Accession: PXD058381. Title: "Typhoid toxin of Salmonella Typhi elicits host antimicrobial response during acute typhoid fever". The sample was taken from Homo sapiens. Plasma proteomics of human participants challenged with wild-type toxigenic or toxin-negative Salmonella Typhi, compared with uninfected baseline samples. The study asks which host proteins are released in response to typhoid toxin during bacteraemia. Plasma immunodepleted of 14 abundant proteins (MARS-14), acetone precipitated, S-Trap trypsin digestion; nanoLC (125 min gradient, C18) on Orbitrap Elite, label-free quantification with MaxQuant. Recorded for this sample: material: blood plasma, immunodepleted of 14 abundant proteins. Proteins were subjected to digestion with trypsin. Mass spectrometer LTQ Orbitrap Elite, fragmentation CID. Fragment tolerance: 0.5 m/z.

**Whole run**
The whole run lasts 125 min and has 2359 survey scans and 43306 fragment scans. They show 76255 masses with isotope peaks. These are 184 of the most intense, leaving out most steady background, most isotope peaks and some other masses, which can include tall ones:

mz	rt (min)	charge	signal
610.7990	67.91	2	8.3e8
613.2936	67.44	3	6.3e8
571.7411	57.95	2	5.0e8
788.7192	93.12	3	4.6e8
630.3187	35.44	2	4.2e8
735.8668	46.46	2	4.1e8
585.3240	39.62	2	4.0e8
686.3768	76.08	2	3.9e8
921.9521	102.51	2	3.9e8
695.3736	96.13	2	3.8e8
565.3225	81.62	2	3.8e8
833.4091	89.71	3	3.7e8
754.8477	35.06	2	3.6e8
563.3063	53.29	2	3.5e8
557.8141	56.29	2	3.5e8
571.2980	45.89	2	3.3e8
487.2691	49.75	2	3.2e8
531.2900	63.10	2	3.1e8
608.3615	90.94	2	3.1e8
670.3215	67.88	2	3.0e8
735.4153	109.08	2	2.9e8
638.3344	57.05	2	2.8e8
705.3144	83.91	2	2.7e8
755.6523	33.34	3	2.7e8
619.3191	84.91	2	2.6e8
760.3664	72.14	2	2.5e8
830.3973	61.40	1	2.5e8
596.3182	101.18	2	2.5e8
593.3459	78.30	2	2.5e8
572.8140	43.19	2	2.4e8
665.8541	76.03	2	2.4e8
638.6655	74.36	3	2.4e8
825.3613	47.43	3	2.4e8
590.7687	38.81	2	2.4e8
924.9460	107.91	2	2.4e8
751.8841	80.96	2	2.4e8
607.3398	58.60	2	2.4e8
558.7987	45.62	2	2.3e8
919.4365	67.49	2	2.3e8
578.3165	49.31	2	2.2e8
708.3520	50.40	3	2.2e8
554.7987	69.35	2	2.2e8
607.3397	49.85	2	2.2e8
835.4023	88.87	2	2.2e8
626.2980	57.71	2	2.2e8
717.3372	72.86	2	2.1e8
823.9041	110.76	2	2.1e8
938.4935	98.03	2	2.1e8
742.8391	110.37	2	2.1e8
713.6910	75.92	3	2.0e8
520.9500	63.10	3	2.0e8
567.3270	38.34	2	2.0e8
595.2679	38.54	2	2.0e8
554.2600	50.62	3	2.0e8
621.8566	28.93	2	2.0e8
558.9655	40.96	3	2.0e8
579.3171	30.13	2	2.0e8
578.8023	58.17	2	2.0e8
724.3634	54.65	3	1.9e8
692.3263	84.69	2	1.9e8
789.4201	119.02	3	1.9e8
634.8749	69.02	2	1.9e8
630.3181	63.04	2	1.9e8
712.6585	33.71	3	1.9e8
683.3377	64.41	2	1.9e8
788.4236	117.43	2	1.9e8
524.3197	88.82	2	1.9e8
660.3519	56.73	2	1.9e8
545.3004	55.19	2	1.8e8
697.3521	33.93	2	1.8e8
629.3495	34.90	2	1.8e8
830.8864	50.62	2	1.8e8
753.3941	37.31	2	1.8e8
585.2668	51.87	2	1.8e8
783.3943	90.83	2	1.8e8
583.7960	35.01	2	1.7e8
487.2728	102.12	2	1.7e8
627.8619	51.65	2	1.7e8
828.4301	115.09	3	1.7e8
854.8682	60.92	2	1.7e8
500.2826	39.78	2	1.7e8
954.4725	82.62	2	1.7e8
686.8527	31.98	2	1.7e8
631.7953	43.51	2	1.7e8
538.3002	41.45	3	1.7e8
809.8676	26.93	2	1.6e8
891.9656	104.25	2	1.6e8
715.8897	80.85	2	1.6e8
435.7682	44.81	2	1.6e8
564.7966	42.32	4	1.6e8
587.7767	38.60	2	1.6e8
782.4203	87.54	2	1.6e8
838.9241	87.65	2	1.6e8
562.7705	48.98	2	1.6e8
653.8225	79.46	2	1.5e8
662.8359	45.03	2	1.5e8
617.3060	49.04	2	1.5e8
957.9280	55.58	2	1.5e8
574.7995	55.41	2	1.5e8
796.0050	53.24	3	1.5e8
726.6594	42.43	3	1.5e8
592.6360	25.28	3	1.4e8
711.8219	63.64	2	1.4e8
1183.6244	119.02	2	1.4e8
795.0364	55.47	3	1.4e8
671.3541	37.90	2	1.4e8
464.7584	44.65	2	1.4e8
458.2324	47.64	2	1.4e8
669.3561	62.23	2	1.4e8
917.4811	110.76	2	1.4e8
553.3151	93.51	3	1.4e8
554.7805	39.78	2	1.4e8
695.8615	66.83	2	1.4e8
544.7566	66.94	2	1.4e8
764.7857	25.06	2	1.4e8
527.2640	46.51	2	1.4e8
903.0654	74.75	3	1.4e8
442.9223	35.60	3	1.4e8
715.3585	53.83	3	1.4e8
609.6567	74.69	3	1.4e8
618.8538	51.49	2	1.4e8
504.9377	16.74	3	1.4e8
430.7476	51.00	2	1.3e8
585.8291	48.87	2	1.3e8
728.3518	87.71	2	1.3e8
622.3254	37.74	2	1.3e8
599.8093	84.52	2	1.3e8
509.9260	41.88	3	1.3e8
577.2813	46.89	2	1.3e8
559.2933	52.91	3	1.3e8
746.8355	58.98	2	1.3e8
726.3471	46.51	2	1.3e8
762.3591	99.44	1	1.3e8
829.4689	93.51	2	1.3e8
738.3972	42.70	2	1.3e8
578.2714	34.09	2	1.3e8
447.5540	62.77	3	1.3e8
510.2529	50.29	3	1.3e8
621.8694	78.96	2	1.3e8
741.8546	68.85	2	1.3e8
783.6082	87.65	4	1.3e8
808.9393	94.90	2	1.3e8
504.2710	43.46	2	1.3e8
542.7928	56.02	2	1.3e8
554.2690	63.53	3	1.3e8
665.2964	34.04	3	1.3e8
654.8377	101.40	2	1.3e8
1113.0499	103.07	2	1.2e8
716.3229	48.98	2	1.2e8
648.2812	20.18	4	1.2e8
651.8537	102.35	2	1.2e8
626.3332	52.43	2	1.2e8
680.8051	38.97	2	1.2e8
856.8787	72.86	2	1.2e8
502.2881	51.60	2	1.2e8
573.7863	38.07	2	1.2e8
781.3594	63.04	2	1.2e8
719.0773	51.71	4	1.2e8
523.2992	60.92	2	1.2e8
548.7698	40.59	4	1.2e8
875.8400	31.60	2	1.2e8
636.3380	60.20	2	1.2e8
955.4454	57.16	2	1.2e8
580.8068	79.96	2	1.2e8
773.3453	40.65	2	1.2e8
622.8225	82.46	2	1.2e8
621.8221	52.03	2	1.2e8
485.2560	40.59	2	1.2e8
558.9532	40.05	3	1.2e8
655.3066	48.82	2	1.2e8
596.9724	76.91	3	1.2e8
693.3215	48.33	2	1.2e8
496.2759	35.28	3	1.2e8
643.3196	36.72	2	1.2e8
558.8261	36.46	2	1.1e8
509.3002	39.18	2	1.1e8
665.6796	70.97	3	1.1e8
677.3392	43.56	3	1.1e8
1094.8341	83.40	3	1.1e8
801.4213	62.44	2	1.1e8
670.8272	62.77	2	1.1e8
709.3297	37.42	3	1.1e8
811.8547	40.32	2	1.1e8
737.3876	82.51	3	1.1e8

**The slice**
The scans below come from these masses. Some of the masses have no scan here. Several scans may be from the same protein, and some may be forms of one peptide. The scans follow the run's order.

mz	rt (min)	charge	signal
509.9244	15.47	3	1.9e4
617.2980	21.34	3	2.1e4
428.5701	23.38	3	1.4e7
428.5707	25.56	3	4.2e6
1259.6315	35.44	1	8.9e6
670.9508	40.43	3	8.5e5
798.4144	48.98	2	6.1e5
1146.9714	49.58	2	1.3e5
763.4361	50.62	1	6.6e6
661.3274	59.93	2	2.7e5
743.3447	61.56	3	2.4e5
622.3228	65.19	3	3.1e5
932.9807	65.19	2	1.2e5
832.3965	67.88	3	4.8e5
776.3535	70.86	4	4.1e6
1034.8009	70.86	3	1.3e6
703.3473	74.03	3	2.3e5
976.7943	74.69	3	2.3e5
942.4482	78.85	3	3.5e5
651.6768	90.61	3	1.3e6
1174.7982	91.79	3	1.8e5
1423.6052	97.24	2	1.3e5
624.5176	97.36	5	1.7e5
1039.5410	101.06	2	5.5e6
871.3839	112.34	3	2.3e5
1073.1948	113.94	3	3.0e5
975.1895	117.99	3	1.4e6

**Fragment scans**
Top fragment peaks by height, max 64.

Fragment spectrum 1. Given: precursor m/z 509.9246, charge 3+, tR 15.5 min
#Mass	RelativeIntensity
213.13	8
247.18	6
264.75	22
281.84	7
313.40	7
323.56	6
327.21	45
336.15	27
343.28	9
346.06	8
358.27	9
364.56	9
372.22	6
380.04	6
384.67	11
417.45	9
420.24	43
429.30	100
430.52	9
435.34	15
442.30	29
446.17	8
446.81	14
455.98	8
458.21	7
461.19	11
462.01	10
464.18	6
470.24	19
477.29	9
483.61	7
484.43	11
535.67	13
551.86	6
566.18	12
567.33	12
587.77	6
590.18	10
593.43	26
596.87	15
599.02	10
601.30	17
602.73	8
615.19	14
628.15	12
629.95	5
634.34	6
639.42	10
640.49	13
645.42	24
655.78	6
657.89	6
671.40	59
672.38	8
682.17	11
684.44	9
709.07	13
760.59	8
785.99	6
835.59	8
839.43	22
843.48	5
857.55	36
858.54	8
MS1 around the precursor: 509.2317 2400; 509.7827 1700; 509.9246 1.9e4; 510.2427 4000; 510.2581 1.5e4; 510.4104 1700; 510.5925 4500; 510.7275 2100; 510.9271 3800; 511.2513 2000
Putative IDs:
- GLRPSC(cam)PN(deam)SQSPVK [fairly confident]
Protein: von Willebrand factor (VWF, P04275)
Fragment annotation: b3 = 327.21, y3 = 343.28, b7^2 = 384.67, y8-18^2 = 420.24, y8^2 = 429.30, b8^2 = 442.30, b11^2 = 593.43, y11^2 = 601.30, y6 = 645.42, b6 = 671.40, b6 13C = 672.38, y7 = 760.59, y8 = 857.55, y8 13C = 858.54

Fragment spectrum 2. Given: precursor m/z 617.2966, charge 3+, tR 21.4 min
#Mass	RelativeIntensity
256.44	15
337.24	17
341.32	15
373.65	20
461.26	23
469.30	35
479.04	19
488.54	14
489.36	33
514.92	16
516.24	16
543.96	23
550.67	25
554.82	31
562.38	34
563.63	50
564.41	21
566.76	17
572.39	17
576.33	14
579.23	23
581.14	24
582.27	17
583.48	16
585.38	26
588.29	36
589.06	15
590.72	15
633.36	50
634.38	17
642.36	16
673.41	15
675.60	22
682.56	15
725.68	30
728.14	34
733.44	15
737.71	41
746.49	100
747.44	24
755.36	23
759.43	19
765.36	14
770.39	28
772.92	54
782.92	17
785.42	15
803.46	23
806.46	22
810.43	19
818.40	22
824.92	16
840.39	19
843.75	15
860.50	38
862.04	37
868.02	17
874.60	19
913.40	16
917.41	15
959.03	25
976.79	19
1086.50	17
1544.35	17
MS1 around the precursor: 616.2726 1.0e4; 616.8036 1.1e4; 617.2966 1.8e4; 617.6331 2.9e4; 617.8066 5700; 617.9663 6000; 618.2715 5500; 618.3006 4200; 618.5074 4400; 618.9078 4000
Putative IDs:
- (fo)-DSQEEEKTEALTSAKR [tentative]
- DS(fo)QEEEKTEALTSAKR [doubtful]
- DSQEEEK(fo)TEALTSAKR [doubtful]
Too few site-determining ions to place the modification firmly.
Protein: Gelsolin (GSN, P06396)
Fragment annotation, taking the likeliest candidate: y4 = 461.26, b9-18^2 or y10-18^2 = 543.96, y5 = 562.38, b10-18^2 = 579.23, b10^2 = 588.29, y6 = 675.60, b6-18 = 728.14, y7 = 746.49, y7 13C = 747.44, b14-18^2 = 765.36, y14^2 = 810.43

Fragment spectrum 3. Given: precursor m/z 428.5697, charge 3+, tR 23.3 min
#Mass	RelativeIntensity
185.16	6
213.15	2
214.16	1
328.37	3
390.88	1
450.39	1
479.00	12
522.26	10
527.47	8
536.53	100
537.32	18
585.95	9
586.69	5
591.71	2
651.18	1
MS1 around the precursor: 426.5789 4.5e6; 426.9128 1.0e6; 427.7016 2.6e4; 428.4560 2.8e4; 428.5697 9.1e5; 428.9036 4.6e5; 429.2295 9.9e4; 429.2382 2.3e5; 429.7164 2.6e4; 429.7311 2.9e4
Putative IDs:
- LVTSRSGWALPP [leaning]
Protein: Neuropilin-1 (NRP1, O14786), if the peptide is right
Fragment annotation: a2 = 185.16, b10^2 or y10^2 = 536.53, y11^2 = 585.95

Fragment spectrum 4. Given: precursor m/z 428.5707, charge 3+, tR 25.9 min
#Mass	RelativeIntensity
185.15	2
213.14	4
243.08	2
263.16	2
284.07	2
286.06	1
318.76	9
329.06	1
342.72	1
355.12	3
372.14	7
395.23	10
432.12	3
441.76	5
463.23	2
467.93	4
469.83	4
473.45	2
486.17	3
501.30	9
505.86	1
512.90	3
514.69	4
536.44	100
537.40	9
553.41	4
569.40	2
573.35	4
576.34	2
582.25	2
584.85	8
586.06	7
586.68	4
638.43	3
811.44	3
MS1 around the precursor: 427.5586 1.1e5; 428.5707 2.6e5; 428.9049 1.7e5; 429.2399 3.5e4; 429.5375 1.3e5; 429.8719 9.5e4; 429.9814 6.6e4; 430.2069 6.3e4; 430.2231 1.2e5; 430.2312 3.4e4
Putative IDs:
- LVTSRSGWALPP [confident]
Protein: Neuropilin-1 (NRP1, O14786)
Fragment annotation: a2 = 185.15, y10^2 or b10^2 = 536.44, b11^2 = 584.85

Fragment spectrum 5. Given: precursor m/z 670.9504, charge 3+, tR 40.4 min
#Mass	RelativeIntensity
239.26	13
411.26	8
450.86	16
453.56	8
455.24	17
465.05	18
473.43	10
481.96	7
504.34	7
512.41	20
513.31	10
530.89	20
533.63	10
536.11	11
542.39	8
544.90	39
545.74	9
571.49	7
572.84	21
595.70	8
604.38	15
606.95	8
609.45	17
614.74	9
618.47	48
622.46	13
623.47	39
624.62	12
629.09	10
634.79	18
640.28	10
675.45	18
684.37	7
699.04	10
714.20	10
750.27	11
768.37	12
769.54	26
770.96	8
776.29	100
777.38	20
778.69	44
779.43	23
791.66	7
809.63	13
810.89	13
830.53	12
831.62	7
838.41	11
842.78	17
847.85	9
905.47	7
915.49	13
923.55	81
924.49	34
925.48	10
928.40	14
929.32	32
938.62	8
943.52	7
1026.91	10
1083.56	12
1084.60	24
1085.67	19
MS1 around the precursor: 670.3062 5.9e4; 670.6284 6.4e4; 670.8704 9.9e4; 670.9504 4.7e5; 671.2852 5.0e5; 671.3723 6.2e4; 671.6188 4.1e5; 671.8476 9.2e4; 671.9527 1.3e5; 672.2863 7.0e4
Putative IDs:
- GPYHPSEC(cam)C(cam)FTYTTYK [fairly confident]
Protein: C-C motif chemokine 14 (CCL14, Q16627)
Fragment annotation: y3 = 411.26, b4 = 455.24, b8^2 = 465.05, y4 = 512.41, y8^2 = 542.39, b9^2 = 544.90, b10-18^2 = 609.45, b10^2 = 618.47, y9^2 = 622.46, y5 = 675.45, b7 = 768.37, y6 = 776.29, y6 13C = 777.38, y12^2 = 778.69, y7-18 = 905.47, y7 = 923.55, y7 13C = 924.49, b8 = 928.40, y14^2 = 929.32, y8 = 1083.56

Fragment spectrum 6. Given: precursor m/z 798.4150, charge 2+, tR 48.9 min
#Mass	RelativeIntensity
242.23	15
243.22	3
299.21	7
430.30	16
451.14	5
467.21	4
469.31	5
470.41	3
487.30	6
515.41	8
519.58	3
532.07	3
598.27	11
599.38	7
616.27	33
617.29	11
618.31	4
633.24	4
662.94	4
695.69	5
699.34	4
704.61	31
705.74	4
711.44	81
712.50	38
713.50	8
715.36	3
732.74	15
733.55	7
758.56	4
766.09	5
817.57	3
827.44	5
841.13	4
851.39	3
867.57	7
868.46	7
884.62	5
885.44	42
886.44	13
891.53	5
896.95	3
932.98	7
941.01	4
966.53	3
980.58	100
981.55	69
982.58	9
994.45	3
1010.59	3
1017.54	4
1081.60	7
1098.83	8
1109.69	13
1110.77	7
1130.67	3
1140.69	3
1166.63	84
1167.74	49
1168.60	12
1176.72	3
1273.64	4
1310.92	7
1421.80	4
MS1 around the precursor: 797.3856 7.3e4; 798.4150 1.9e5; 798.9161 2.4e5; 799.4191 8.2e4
Putative IDs:
- M(ox)GPKGEPGDPVNLLR [leaning]
- MGP(ox)KGEPGDPVNLLR [doubtful]
Too few site-determining ions to place the modification firmly.
Protein: Ficolin-3 (FCN3, O75636)
Fragment annotation, taking the likeliest candidate: b4 = 430.30, b5-18 = 469.31, b5 = 487.30, y4 = 515.41, b6-18 = 598.27, b6 = 616.27, b6 13C = 617.29, y6 = 711.44, y6 13C = 712.50, b9-18 = 867.57, b9 = 885.44, b9 13C = 886.44, y9 = 980.58, y9 13C = 981.55, b11 = 1081.60, y10 = 1109.69, y10 13C = 1110.77, y11 = 1166.63, y11 13C = 1167.74, b14 = 1421.80

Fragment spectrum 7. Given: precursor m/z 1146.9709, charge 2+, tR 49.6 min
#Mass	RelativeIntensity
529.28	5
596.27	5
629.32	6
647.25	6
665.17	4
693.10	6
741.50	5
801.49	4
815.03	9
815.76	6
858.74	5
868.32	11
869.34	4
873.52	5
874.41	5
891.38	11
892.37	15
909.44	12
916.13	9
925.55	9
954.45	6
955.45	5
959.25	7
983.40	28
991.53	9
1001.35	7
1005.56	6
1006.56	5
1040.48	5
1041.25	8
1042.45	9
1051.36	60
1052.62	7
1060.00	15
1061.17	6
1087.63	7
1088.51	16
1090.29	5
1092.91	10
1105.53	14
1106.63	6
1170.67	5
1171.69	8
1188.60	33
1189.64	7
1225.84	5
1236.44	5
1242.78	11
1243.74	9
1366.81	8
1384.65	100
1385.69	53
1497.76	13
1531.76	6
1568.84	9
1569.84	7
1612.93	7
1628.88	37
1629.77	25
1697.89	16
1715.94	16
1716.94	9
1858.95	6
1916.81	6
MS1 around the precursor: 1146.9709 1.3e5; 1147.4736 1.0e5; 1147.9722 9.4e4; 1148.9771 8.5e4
Putative IDs:
- SC(cam)ESNSPFPVHPGTAEC(cam)C(cam)T(fo)K [fairly confident]
Protein: Vitamin D-binding protein (GC, P02774)
Fragment annotation: y4 = 596.27, b6-18 = 647.25, b6 = 665.17, y12^2 = 693.10, y14^2 = 815.03, y15^2 = 858.74, b8-18 = 891.38, b8-17 = 892.37, b8 = 909.44, y8 = 954.45, y17^2 = 959.25, y9 = 1051.36, b10-18 = 1087.63, b10-17 = 1088.51, b10 = 1105.53, b10 13C = 1106.63, y10-18 = 1170.67, y10-17 = 1171.69, y10 = 1188.60, y10 13C = 1189.64, b11 = 1242.78, b11 13C = 1243.74, y12-18 = 1366.81, y12 = 1384.65, y12 13C = 1385.69, b14 = 1497.76, y13 = 1531.76, b15 = 1568.84, b15 13C = 1569.84, y14 = 1628.88, y14 13C = 1629.77, b16 = 1697.89, y15 = 1715.94, y15 13C = 1716.94, y17 = 1916.81

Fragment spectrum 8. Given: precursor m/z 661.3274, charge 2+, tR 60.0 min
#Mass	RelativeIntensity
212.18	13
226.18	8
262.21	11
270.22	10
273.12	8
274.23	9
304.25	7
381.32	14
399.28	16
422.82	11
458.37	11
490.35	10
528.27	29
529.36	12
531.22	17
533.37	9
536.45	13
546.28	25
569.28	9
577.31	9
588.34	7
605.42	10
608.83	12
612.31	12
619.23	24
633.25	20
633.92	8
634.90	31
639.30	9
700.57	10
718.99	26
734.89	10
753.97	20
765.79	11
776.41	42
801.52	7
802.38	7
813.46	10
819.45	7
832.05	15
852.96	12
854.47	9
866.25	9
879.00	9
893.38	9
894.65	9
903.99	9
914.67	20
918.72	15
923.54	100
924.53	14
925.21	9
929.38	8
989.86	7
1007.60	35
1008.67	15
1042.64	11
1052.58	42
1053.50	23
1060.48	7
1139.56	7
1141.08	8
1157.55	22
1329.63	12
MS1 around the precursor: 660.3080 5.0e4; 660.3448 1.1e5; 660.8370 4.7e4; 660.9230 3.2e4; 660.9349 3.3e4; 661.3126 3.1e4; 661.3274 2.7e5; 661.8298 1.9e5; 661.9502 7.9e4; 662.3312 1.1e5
Putative IDs:
- (fo)-LKEFGNTLEDK [leaning]
- LK(fo)EFGNTLEDK [doubtful]
Too few site-determining ions to place the modification firmly.
Protein: Apolipoprotein C-I (APOC1, P02654)
Fragment annotation, taking the likeliest candidate: y2 = 262.21, b2 = 270.22, b3-18 = 381.32, b3 = 399.28, b4-18 = 528.27, b4 = 546.28, y5 = 605.42, y7 = 776.41, b7-17 = 801.52, y8 = 923.54, y8 13C = 924.53, b9-18 = 1042.64, y9 = 1052.58, y9 13C = 1053.50, b9 = 1060.48, b10-18 = 1157.55

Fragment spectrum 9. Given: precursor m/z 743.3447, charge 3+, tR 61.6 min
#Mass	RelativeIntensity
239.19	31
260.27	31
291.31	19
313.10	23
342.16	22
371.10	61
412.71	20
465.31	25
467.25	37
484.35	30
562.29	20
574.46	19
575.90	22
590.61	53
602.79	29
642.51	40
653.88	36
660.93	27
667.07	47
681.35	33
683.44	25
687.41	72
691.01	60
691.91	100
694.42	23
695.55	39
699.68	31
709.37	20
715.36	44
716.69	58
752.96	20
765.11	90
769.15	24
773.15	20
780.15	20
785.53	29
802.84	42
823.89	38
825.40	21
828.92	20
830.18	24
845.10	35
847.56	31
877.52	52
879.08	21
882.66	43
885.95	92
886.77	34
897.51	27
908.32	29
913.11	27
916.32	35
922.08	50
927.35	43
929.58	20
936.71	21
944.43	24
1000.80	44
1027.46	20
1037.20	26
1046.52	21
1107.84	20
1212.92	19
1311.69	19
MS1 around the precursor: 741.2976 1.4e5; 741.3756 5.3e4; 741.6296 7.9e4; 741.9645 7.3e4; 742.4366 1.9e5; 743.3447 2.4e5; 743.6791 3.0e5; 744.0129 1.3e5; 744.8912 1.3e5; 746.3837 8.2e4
Putative IDs:
- (fo)-GSWVNKFPVEMTHNHNFR [doubtful]
Protein: Heparin cofactor 2 (SERPIND1, P05546), if the peptide is right
Fragment annotation: y6^2 = 412.71, y5 = 687.41, y17^3 = 715.36, y12^2 = 765.11, b7 = 847.56, y14^2 = 885.95, y7-17 = 908.32, b8 = 944.43, b17^2 = 1027.46

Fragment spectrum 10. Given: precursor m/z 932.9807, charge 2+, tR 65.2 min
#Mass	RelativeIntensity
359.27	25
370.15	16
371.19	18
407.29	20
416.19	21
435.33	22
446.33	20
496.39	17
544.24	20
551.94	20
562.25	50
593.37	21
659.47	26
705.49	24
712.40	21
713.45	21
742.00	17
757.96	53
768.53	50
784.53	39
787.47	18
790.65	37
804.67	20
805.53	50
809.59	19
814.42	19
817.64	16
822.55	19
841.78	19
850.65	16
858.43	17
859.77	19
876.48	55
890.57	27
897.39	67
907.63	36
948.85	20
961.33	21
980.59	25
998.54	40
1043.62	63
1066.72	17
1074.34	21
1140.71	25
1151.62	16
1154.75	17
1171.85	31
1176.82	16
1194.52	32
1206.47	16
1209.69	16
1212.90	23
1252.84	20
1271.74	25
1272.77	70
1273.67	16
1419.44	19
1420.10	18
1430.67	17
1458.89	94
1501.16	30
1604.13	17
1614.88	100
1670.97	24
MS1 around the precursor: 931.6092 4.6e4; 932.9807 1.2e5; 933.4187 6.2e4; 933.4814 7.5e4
Putative IDs:
- IHGVWTQLPQC(cam)VAIDK [confident]
Protein: Complement factor H (CFH, P08603)
Fragment annotation: b4 = 407.29, y4 = 446.33, b5 = 593.37, y6 = 705.49, b7-17 = 805.53, b7 = 822.55, y15^2 = 876.48, y9 = 1043.62, y10 = 1171.85, y11 = 1272.77, y11 13C = 1273.67, y12 = 1458.89, y14 = 1614.88

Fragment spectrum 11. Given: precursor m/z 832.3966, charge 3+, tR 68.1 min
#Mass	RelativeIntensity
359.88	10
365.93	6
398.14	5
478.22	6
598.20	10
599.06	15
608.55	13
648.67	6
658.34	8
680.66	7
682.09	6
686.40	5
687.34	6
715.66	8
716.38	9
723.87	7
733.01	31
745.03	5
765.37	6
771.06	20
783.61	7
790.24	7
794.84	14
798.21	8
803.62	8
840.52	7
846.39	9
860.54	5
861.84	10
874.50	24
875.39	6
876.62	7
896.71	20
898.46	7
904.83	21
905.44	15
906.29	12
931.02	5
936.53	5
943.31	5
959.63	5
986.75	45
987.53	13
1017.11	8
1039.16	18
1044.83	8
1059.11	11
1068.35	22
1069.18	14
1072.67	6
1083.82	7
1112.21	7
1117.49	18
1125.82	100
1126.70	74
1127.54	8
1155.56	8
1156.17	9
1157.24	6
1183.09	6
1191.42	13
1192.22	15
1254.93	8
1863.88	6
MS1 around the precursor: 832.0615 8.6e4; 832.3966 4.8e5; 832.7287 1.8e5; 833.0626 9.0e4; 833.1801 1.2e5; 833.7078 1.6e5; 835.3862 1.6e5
Putative IDs:
- IMDYYETNSQC(cam)SKPGIVFITK via the M+1 peak [fairly confident]
Protein: C-C motif chemokine 14 (CCL14, Q16627)
Fragment annotation: b5 = 686.40, y13-18^2 = 723.87, y13^2 = 733.01, y14^2 = 790.24, y15^2 = 840.52, y8 = 874.50, y8 13C = 875.39, b7-18 = 898.46, y16^2 = 904.83, y17^2 = 986.75, y18^2 = 1068.35, y10-17 = 1072.67, b9 = 1117.49, y19^2 = 1125.82, y20^2 = 1191.42

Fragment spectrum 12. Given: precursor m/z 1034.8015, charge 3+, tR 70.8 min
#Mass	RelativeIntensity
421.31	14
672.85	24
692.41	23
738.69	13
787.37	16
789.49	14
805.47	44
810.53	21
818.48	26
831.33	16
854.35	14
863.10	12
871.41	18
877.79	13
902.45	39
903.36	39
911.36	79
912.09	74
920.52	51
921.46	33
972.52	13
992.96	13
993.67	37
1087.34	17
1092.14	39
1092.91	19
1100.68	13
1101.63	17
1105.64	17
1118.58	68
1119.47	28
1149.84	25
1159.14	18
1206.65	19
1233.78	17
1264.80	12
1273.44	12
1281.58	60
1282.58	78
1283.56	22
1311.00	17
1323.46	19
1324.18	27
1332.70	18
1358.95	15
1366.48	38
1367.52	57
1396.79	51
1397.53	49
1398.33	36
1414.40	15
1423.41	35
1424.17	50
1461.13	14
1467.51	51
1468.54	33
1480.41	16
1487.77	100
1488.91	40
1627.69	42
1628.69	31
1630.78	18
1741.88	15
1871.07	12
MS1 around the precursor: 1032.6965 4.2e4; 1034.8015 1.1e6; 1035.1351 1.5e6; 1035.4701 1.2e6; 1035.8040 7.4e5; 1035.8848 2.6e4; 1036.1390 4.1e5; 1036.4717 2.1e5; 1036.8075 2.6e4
Putative IDs:
- KELSSFIDKGQELC(cam)ADYSENTFTEYK [confident]
Protein: Vitamin D-binding protein (GC, P02774)
Fragment annotation: y3-18 = 421.31, b6 = 692.41, b13^2 = 738.69, b7-18 = 787.37, b7 = 805.47, b14^2 = 818.48, b15^2 = 854.35, y7 = 902.45, b16^2 or y23^3 = 911.36, b8 = 920.52, b8 13C = 921.46, b17^2 = 992.96, y18^2 = 1092.14, b10 = 1105.64, y9 = 1118.58, y9 13C = 1119.47, y19^2 or b20-17^2 = 1149.84, b11 = 1233.78, y10 = 1281.58, b22^2 = 1282.58, b23^2 = 1332.70, y23^2 = 1366.48, y11 = 1396.79, b24^2 = 1397.53, y24-18^2 = 1414.40, y24^2 = 1423.41, y12 = 1467.51, y12 13C = 1468.54, y25^2 = 1487.77, y13 = 1627.69, y13 13C = 1628.69

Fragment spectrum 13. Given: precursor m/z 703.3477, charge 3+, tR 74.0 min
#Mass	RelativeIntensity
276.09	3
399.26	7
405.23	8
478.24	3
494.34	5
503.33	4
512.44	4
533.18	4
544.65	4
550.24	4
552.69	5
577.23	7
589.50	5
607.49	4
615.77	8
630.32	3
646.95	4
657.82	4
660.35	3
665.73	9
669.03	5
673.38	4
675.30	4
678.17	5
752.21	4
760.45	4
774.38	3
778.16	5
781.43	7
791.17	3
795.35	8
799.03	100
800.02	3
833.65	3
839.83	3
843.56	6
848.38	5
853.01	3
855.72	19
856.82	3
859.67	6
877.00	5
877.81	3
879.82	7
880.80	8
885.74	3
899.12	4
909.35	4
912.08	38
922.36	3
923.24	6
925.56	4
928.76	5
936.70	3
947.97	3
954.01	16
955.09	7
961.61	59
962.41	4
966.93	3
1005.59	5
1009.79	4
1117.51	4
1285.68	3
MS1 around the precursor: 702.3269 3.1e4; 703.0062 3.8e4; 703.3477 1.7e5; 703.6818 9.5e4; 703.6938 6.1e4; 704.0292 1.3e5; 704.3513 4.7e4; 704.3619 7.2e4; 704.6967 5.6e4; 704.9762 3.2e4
Putative IDs:
- SVVLIPLGAVDDGEHSQN(deam)EK [tentative]
- SVVLIPLGAVDDGEHSQ(deam)NEK [doubtful]
Too few site-determining ions to place the modification firmly.
Protein: Beta-Ala-His dipeptidase (CNDP1, Q96KN2), if the peptide is right
Fragment annotation, taking the likeliest candidate: y2 = 276.09, b4 = 399.26, b5-18 = 494.34, b5 = 512.44, y12^2 = 665.73, b16^2 = 795.35, y15^2 = 799.03, y16^2 = 855.72, b17^2 = 859.67, y17^2 = 912.08, y18^2 = 961.61

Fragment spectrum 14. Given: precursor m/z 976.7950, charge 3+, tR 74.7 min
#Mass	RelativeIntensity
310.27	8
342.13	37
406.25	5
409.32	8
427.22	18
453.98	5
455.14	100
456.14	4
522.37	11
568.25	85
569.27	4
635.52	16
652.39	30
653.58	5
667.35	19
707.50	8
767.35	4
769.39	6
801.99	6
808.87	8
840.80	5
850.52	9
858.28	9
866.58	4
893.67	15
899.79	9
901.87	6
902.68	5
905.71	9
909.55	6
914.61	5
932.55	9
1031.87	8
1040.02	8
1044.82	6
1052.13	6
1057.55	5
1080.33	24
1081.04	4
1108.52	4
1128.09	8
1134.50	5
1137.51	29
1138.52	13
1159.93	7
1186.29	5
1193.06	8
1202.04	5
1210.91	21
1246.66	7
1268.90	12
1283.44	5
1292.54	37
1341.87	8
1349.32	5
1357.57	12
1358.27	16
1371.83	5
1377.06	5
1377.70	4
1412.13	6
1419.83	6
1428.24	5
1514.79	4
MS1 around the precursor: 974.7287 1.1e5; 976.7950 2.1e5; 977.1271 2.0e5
Putative IDs:
- NVMYFNGNSDASTIKENQFDPPIVAR via the M+1 peak [tentative]
- NVMYFNGNSDASTIKEN(deam)QFDPPIVAR [doubtful]
- NVMYFNGNSDASTIKENQ(deam)FDPPIVAR [doubtful]
- NVMYFNGN(deam)SDASTIKENQFDPPIVAR [doubtful]
Protein: Coagulation factor V (F5, P12259)
Fragment annotation, taking the likeliest candidate: y6-17 = 635.52, y6 = 652.39, y6 13C = 653.58, y12^2 = 707.50, y7 = 767.35, b6 = 769.39, y15^2 = 858.28, y16^2 = 893.67, y24^3 = 905.71, y8 = 914.61, y20^2 = 1080.33, b19^2 = 1081.04, y21-18^2 = 1128.09, y21^2 = 1137.51, y22^2 = 1210.91, y23^2 or b23^2 = 1292.54, b24^2 = 1341.87, y24^2 = 1357.57, b25^2 = 1377.06, b14 = 1514.79

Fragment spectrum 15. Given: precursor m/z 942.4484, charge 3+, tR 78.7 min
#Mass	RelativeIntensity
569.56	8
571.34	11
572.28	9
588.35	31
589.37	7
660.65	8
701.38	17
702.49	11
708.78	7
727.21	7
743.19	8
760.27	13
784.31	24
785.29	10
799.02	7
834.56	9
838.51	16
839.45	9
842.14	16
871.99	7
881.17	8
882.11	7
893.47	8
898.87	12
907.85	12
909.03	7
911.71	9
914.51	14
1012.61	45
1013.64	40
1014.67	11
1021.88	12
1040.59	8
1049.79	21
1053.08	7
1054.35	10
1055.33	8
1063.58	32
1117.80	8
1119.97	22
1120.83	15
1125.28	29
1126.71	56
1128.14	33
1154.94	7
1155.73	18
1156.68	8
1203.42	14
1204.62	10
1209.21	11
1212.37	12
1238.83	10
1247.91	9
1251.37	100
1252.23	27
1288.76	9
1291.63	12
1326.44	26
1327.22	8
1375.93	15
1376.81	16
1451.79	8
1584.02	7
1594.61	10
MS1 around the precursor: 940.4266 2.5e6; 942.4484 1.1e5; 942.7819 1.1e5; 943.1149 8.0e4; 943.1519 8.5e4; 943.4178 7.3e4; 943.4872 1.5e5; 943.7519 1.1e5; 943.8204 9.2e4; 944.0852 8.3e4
Putative IDs:
- NWRDPDQTD(-h2o)GLGLSYLSSHIANVER [tentative]
- NWRDPDQT(-h2o)DGLGLSYLSSHIANVER [doubtful]
- NWRDPDQTDGLGLS(-h2o)YLSSHIANVER [doubtful]
Too few site-determining ions to place the modification firmly.
Protein: Gelsolin (GSN, P06396), if the peptide is right
Fragment annotation, taking the likeliest candidate: y5-17 = 571.34, y5 = 588.35, y5 13C = 589.37, y6 = 701.38, b6 = 784.31, b6 13C = 785.29, y7 = 838.51, y7 13C = 839.45, b16^2 = 907.85, y9 = 1012.61, y19^2 = 1021.88, b20^2 = 1119.97, b21^2 = 1154.94, b22^2 = 1212.37, y11 = 1288.76, b24^2 = 1326.44, y12 = 1375.93, y12 13C = 1376.81

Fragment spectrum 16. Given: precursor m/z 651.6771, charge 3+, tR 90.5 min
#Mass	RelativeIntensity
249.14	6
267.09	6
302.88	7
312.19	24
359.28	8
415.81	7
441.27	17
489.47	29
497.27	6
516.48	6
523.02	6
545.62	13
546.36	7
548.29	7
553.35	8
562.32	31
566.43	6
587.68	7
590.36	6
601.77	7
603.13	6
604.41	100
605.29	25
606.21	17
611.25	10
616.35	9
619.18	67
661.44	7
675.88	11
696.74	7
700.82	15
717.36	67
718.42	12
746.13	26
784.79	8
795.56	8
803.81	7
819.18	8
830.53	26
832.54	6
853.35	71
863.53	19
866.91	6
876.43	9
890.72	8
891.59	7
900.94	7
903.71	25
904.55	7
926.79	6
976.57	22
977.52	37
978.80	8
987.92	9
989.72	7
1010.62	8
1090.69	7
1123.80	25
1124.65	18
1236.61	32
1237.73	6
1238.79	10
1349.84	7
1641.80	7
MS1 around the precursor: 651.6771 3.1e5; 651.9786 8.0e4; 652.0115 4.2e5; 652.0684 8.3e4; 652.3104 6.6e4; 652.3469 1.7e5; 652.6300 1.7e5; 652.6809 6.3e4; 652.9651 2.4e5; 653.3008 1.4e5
Putative IDs:
- FTVDRPFLFLIYEHR [confident]
Protein: Heparin cofactor 2 (SERPIND1, P05546)
Fragment annotation: b2 = 249.14, y4^2 = 302.88, y2 = 312.19, y6^2 = 415.81, y3 = 441.27, y7^2 = 489.47, y8^2 = 545.62, b9-18^2 = 553.35, b9^2 = 562.32, y4 = 604.41, y4 13C = 605.29, b10^2 or y9^2 = 619.18, b11^2 = 675.88, y5 = 717.36, y5 13C = 718.42, y11^2 = 746.13, y12^2 = 803.81, y6 = 830.53, y13^2 = 853.35, b7 = 863.53, y14^2 = 903.71, b8 = 976.57, y7 = 977.52, y8 = 1090.69, b10 = 1236.61, b11 = 1349.84, b13 = 1641.80

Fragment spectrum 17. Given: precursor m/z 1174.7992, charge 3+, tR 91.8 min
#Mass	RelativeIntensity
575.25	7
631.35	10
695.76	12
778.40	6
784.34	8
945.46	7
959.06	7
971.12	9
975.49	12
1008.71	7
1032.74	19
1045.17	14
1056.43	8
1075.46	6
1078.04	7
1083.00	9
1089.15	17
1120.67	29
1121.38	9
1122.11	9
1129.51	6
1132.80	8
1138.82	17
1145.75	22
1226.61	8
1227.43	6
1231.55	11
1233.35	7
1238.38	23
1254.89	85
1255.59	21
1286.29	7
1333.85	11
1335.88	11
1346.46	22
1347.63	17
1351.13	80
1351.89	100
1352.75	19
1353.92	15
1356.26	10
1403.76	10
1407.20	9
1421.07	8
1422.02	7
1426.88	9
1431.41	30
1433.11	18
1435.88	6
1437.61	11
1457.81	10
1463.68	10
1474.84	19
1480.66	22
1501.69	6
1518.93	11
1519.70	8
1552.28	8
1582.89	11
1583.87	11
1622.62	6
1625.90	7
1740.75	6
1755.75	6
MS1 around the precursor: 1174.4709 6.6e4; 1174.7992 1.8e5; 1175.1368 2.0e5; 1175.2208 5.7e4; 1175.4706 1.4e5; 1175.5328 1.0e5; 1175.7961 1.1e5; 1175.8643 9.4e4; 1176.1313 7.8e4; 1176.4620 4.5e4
Putative IDs:
- C(pyrocam)VDGC(cam)SC(cam)PEGQLLDEGLC(cam)VESTEC(cam)PC(cam)VHSGK [doubtful]
Protein: von Willebrand factor (VWF, P04275), if the peptide is right
Fragment annotation: b5 = 575.25, y11^2 = 631.35, y12^2 = 695.76, y7 = 784.34, y18^2 = 1032.74, y9-17 = 1056.43, y19^2 = 1089.15, y20^2 = 1145.75, b11 = 1233.35, y22^2 = 1238.38, b12 = 1346.46, b12 13C = 1347.63, y24^2 = 1351.13, y25^2 = 1431.41, y26^2 = 1474.84

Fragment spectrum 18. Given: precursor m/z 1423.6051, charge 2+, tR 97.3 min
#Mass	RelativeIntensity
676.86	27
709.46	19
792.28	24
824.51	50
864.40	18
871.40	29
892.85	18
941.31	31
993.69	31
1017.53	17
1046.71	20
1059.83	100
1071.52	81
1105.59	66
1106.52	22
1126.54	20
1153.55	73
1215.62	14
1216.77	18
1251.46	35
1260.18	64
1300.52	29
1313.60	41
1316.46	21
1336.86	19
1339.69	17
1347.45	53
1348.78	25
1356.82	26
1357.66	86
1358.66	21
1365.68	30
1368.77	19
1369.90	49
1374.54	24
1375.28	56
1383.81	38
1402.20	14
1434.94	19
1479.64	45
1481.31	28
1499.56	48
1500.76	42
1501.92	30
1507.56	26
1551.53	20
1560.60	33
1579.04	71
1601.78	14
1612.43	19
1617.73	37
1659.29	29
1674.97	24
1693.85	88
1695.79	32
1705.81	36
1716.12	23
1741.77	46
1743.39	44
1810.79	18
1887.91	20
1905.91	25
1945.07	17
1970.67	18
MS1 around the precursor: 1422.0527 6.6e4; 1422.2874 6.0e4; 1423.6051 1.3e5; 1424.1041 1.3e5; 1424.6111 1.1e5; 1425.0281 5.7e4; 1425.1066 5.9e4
Putative IDs:
- ELSSFIDKGQELC(cam)ADYSENTFTEY [fairly confident]
Protein: Vitamin D-binding protein (GC, P02774)
Fragment annotation: b10 = 1105.59, b10 13C = 1106.52, y9 = 1153.55, y20^2 = 1215.62, b11-18 = 1216.77, y11 = 1339.69, y12 = 1499.56, b15 = 1693.85, y14 = 1741.77

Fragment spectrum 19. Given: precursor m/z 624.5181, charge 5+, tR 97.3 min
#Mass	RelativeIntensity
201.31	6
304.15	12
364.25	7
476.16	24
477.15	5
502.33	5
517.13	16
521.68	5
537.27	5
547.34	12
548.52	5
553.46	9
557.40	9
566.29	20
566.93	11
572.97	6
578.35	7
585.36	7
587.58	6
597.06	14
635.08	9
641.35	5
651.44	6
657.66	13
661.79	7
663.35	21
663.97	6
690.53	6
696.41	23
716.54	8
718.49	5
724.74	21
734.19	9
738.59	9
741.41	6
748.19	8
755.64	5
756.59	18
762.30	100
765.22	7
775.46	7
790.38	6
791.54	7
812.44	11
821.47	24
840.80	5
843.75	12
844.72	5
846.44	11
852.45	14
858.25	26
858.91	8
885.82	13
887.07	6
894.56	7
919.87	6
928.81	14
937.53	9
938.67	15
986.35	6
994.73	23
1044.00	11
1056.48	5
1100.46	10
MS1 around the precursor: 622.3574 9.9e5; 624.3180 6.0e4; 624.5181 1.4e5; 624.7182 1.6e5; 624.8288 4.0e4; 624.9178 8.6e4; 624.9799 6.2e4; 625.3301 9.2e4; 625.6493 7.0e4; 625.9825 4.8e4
Putative IDs:
- SILQMSLDHHIVTPLTSLVIENEAGDER via the M+1 peak [leaning]
- SILQ(deam)MSLDHHIVTPLTSLVIENEAGDER [doubtful]
Either deamidation, or the instrument picked a heavier isotope.
Protein: Inter-alpha-trypsin inhibitor heavy chain H2 (ITIH2, P19823)
Fragment annotation, taking the likeliest candidate: y2 = 304.15, y4 = 476.16, y4 13C = 477.15, y5 = 547.34, y5 13C = 548.52, y10^2 = 566.29, b18^3 = 663.35, b19^3 = 696.41, b13^2 = 738.59, y7 = 790.38, b15^2 = 843.75, b17^2 = 937.53, b19^2 = 1044.00, b20^2 = 1100.46

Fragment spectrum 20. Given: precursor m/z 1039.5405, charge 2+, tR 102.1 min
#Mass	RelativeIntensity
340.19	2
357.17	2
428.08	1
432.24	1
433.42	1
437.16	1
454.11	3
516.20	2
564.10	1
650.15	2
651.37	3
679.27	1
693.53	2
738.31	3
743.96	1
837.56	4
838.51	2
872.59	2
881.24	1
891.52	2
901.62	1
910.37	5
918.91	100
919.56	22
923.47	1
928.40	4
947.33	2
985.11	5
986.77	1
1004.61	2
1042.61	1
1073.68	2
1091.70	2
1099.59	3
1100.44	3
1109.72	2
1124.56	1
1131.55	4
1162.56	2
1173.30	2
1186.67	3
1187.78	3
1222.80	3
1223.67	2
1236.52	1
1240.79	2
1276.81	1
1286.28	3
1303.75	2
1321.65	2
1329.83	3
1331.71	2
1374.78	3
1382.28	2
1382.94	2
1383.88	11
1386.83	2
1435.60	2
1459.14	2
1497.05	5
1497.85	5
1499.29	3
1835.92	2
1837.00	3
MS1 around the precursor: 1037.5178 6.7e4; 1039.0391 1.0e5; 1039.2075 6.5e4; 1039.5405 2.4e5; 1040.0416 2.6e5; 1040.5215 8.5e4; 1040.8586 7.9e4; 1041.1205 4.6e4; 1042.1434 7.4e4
Putative IDs:
- QLPGGQNPVSYVYLEVVSK via the M+1 peak [fairly confident]
Protein: Complement C5 (C5, P01031)
Fragment annotation: y7 = 837.56, y7 13C = 838.51, y17^2 = 918.91, y8-17 = 919.56, y9 = 1099.59, y9 13C = 1100.44, y10 = 1186.67, b12-18 = 1222.80, b12 = 1240.79, y12 = 1382.94, y13 = 1497.05, y13 13C = 1497.85

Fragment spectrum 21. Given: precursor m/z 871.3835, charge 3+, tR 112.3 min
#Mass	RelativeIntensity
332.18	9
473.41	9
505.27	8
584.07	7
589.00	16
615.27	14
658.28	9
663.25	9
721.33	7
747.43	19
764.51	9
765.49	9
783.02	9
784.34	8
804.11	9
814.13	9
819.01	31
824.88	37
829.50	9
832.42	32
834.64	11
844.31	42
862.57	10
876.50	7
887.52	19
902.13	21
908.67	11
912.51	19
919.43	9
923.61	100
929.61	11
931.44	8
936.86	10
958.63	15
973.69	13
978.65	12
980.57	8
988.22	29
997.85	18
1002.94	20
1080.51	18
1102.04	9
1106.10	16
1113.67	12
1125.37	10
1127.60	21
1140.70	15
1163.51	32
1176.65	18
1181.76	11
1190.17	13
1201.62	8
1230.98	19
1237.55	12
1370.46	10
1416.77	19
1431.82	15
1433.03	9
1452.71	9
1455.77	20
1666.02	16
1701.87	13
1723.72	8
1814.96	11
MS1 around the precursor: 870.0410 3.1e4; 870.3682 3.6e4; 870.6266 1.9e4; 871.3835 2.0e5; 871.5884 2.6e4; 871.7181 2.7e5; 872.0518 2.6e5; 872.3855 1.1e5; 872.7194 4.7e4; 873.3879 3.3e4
Putative IDs:
- TTPC(cam)EVIDSC(cam)TVAMASNDTPEGVR via the M+2 peak [leaning]
Protein: Protein jagged-1 (JAG1, P78504), if the peptide is right
Fragment annotation: y12-18^2 = 615.27, y6 = 658.28, b7-17 = 784.34, b15^2 = 819.01, b16^2 = 862.57, y8 = 887.52, b17^2 = 919.43, b21^2 = 1140.70, b10 = 1163.51, y11 = 1176.65, b16 = 1723.72

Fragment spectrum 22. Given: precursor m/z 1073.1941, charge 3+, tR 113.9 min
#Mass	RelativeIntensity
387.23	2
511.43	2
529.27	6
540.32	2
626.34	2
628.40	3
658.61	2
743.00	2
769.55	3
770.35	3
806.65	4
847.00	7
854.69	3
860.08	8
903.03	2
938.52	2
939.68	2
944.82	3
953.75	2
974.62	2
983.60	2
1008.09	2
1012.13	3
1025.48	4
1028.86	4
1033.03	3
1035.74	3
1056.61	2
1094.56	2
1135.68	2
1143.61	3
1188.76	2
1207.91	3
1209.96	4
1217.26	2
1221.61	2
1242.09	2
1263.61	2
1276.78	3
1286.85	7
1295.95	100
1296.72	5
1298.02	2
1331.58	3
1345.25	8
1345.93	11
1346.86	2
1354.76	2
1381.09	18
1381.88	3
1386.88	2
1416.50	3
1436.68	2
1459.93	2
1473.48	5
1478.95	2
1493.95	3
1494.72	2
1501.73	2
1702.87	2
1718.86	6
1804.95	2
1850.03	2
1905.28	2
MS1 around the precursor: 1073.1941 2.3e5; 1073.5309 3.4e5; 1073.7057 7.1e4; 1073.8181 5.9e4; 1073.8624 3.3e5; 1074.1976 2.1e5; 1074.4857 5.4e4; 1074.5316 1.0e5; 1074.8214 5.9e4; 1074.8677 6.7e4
Putative IDs:
- (fo)-GTEAAAVPEVELSDQPENTFLHPIIQIDR [doubtful]
Protein: Thyroxine-binding globulin (SERPINA7, P05543), if the peptide is right
Fragment annotation: b6 = 529.27, b7 = 628.40, y14^2 = 847.00, y17^2 = 1012.13, y22-18^2 = 1286.85, y22^2 = 1295.95, y23^2 = 1345.25, y24^2 = 1381.09, y25^2 = 1416.50

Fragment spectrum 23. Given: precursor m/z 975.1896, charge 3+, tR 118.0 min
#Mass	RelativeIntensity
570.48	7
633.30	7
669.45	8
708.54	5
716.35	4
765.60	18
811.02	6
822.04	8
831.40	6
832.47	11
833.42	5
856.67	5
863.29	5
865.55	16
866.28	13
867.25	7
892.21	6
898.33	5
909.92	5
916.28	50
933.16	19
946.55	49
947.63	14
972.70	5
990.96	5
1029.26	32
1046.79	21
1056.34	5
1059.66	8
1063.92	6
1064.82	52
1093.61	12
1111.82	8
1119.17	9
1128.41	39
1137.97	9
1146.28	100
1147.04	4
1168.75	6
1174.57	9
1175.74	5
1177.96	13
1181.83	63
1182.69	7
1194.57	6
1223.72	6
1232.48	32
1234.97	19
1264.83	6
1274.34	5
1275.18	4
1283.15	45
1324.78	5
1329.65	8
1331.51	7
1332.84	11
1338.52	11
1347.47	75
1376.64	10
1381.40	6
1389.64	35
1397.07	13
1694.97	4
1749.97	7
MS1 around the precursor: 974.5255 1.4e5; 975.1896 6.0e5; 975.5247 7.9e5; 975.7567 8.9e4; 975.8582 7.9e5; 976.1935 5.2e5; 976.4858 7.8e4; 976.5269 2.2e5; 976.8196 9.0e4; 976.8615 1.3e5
Putative IDs:
- MVETTAYALLTSLNLKDINYVNPVIK [confident]
Protein: Complement C5 (C5, P01031)
Fragment annotation: y5 = 570.48, b6 = 633.30, y6 = 669.45, y12^2 = 708.54, y13^2 = 765.60, y7 = 832.47, y7 13C = 833.42, y15-18^2 = 856.67, y15^2 = 865.55, y16^2 = 916.28, b17^2 = 933.16, y8 = 946.55, y8 13C = 947.63, y17^2 = 972.70, y18^2 = 1029.26, b19^2 = 1046.79, y9 = 1059.66, y19^2 = 1064.82, b10 = 1093.61, b20-18^2 = 1119.17, b20^2 = 1128.41, y20^2 = 1146.28, b21-18^2 = 1168.75, y10 = 1174.57, y10 13C = 1175.74, b21^2 = 1177.96, y21^2 = 1181.83, b11 = 1194.57, y22^2 = 1232.48, b22^2 = 1234.97, b23^2 or y23^2 = 1283.15, b24^2 = 1332.84, y24-18^2 = 1338.52, y24^2 = 1347.47, b13-18 = 1376.64, b25^2 = 1389.64, y25^2 = 1397.07, b16 = 1749.97

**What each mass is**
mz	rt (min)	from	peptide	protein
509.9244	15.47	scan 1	GLRPSC(cam)PN(deam)SQSPVK	VWF
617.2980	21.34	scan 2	(fo)-DSQEEEKTEALTSAKR (site uncertain)	GSN
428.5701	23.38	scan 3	LVTSRSGWALPP (uncertain)	NRP1, if the peptide is right
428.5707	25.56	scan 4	LVTSRSGWALPP	NRP1
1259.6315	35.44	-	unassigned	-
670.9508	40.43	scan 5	GPYHPSEC(cam)C(cam)FTYTTYK	CCL14
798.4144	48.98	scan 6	M(ox)GPKGEPGDPVNLLR (site uncertain)	FCN3
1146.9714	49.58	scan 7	SC(cam)ESNSPFPVHPGTAEC(cam)C(cam)T(fo)K	GC
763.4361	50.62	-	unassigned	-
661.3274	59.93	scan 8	(fo)-LKEFGNTLEDK (site uncertain)	APOC1
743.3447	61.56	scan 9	(fo)-GSWVNKFPVEMTHNHNFR (only a guess)	SERPIND1, if the peptide is right
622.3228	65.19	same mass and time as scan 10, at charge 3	IHGVWTQLPQC(cam)VAIDK	CFH
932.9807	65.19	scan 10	IHGVWTQLPQC(cam)VAIDK	CFH
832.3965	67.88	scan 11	IMDYYETNSQC(cam)SKPGIVFITK via the M+1 peak	CCL14
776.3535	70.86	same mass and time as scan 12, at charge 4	KELSSFIDKGQELC(cam)ADYSENTFTEYK	GC
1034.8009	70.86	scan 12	KELSSFIDKGQELC(cam)ADYSENTFTEYK	GC
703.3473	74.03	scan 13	SVVLIPLGAVDDGEHSQN(deam)EK (uncertain)	CNDP1, if the peptide is right
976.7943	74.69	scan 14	NVMYFNGNSDASTIKENQFDPPIVAR via the M+1 peak (modification uncertain)	F5
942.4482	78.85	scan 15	NWRDPDQTD(-h2o)GLGLSYLSSHIANVER (only a guess)	GSN, if the peptide is right
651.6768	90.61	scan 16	FTVDRPFLFLIYEHR	SERPIND1
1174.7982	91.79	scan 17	C(pyrocam)VDGC(cam)SC(cam)PEGQLLDEGLC(cam)VESTEC(cam)PC(cam)VHSGK (only a guess)	VWF, if the peptide is right
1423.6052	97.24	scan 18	ELSSFIDKGQELC(cam)ADYSENTFTEY	GC
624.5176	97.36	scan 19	SILQMSLDHHIVTPLTSLVIENEAGDER via the M+1 peak (uncertain)	ITIH2
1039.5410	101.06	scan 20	QLPGGQNPVSYVYLEVVSK via the M+1 peak	C5
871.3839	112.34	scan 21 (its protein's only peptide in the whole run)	TTPC(cam)EVIDSC(cam)TVAMASNDTPEGVR via the M+2 peak (uncertain)	JAG1, if the peptide is right (rests on one peptide)
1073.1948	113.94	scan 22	(fo)-GTEAAAVPEVELSDQPENTFLHPIIQIDR (only a guess)	SERPINA7, if the peptide is right
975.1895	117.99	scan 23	MVETTAYALLTSLNLKDINYVNPVIK	C5

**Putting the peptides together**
- Scans 5 and 11: 2 peptides of C-C motif chemokine 14 (CCL14, Q16627). These scans cover residues 28-43 and 49-69 of its 93 residues.
- Scans 7, 12 and 18: 3 peptides of Vitamin D-binding protein (GC, P02774). These scans cover residues 95-114 and 394-419 of its 474 residues.
- Scans 20 and 23: 2 peptides of Complement C5 (C5, P01031). These scans cover residues 91-109 and 1247-1272 of its 1676 residues.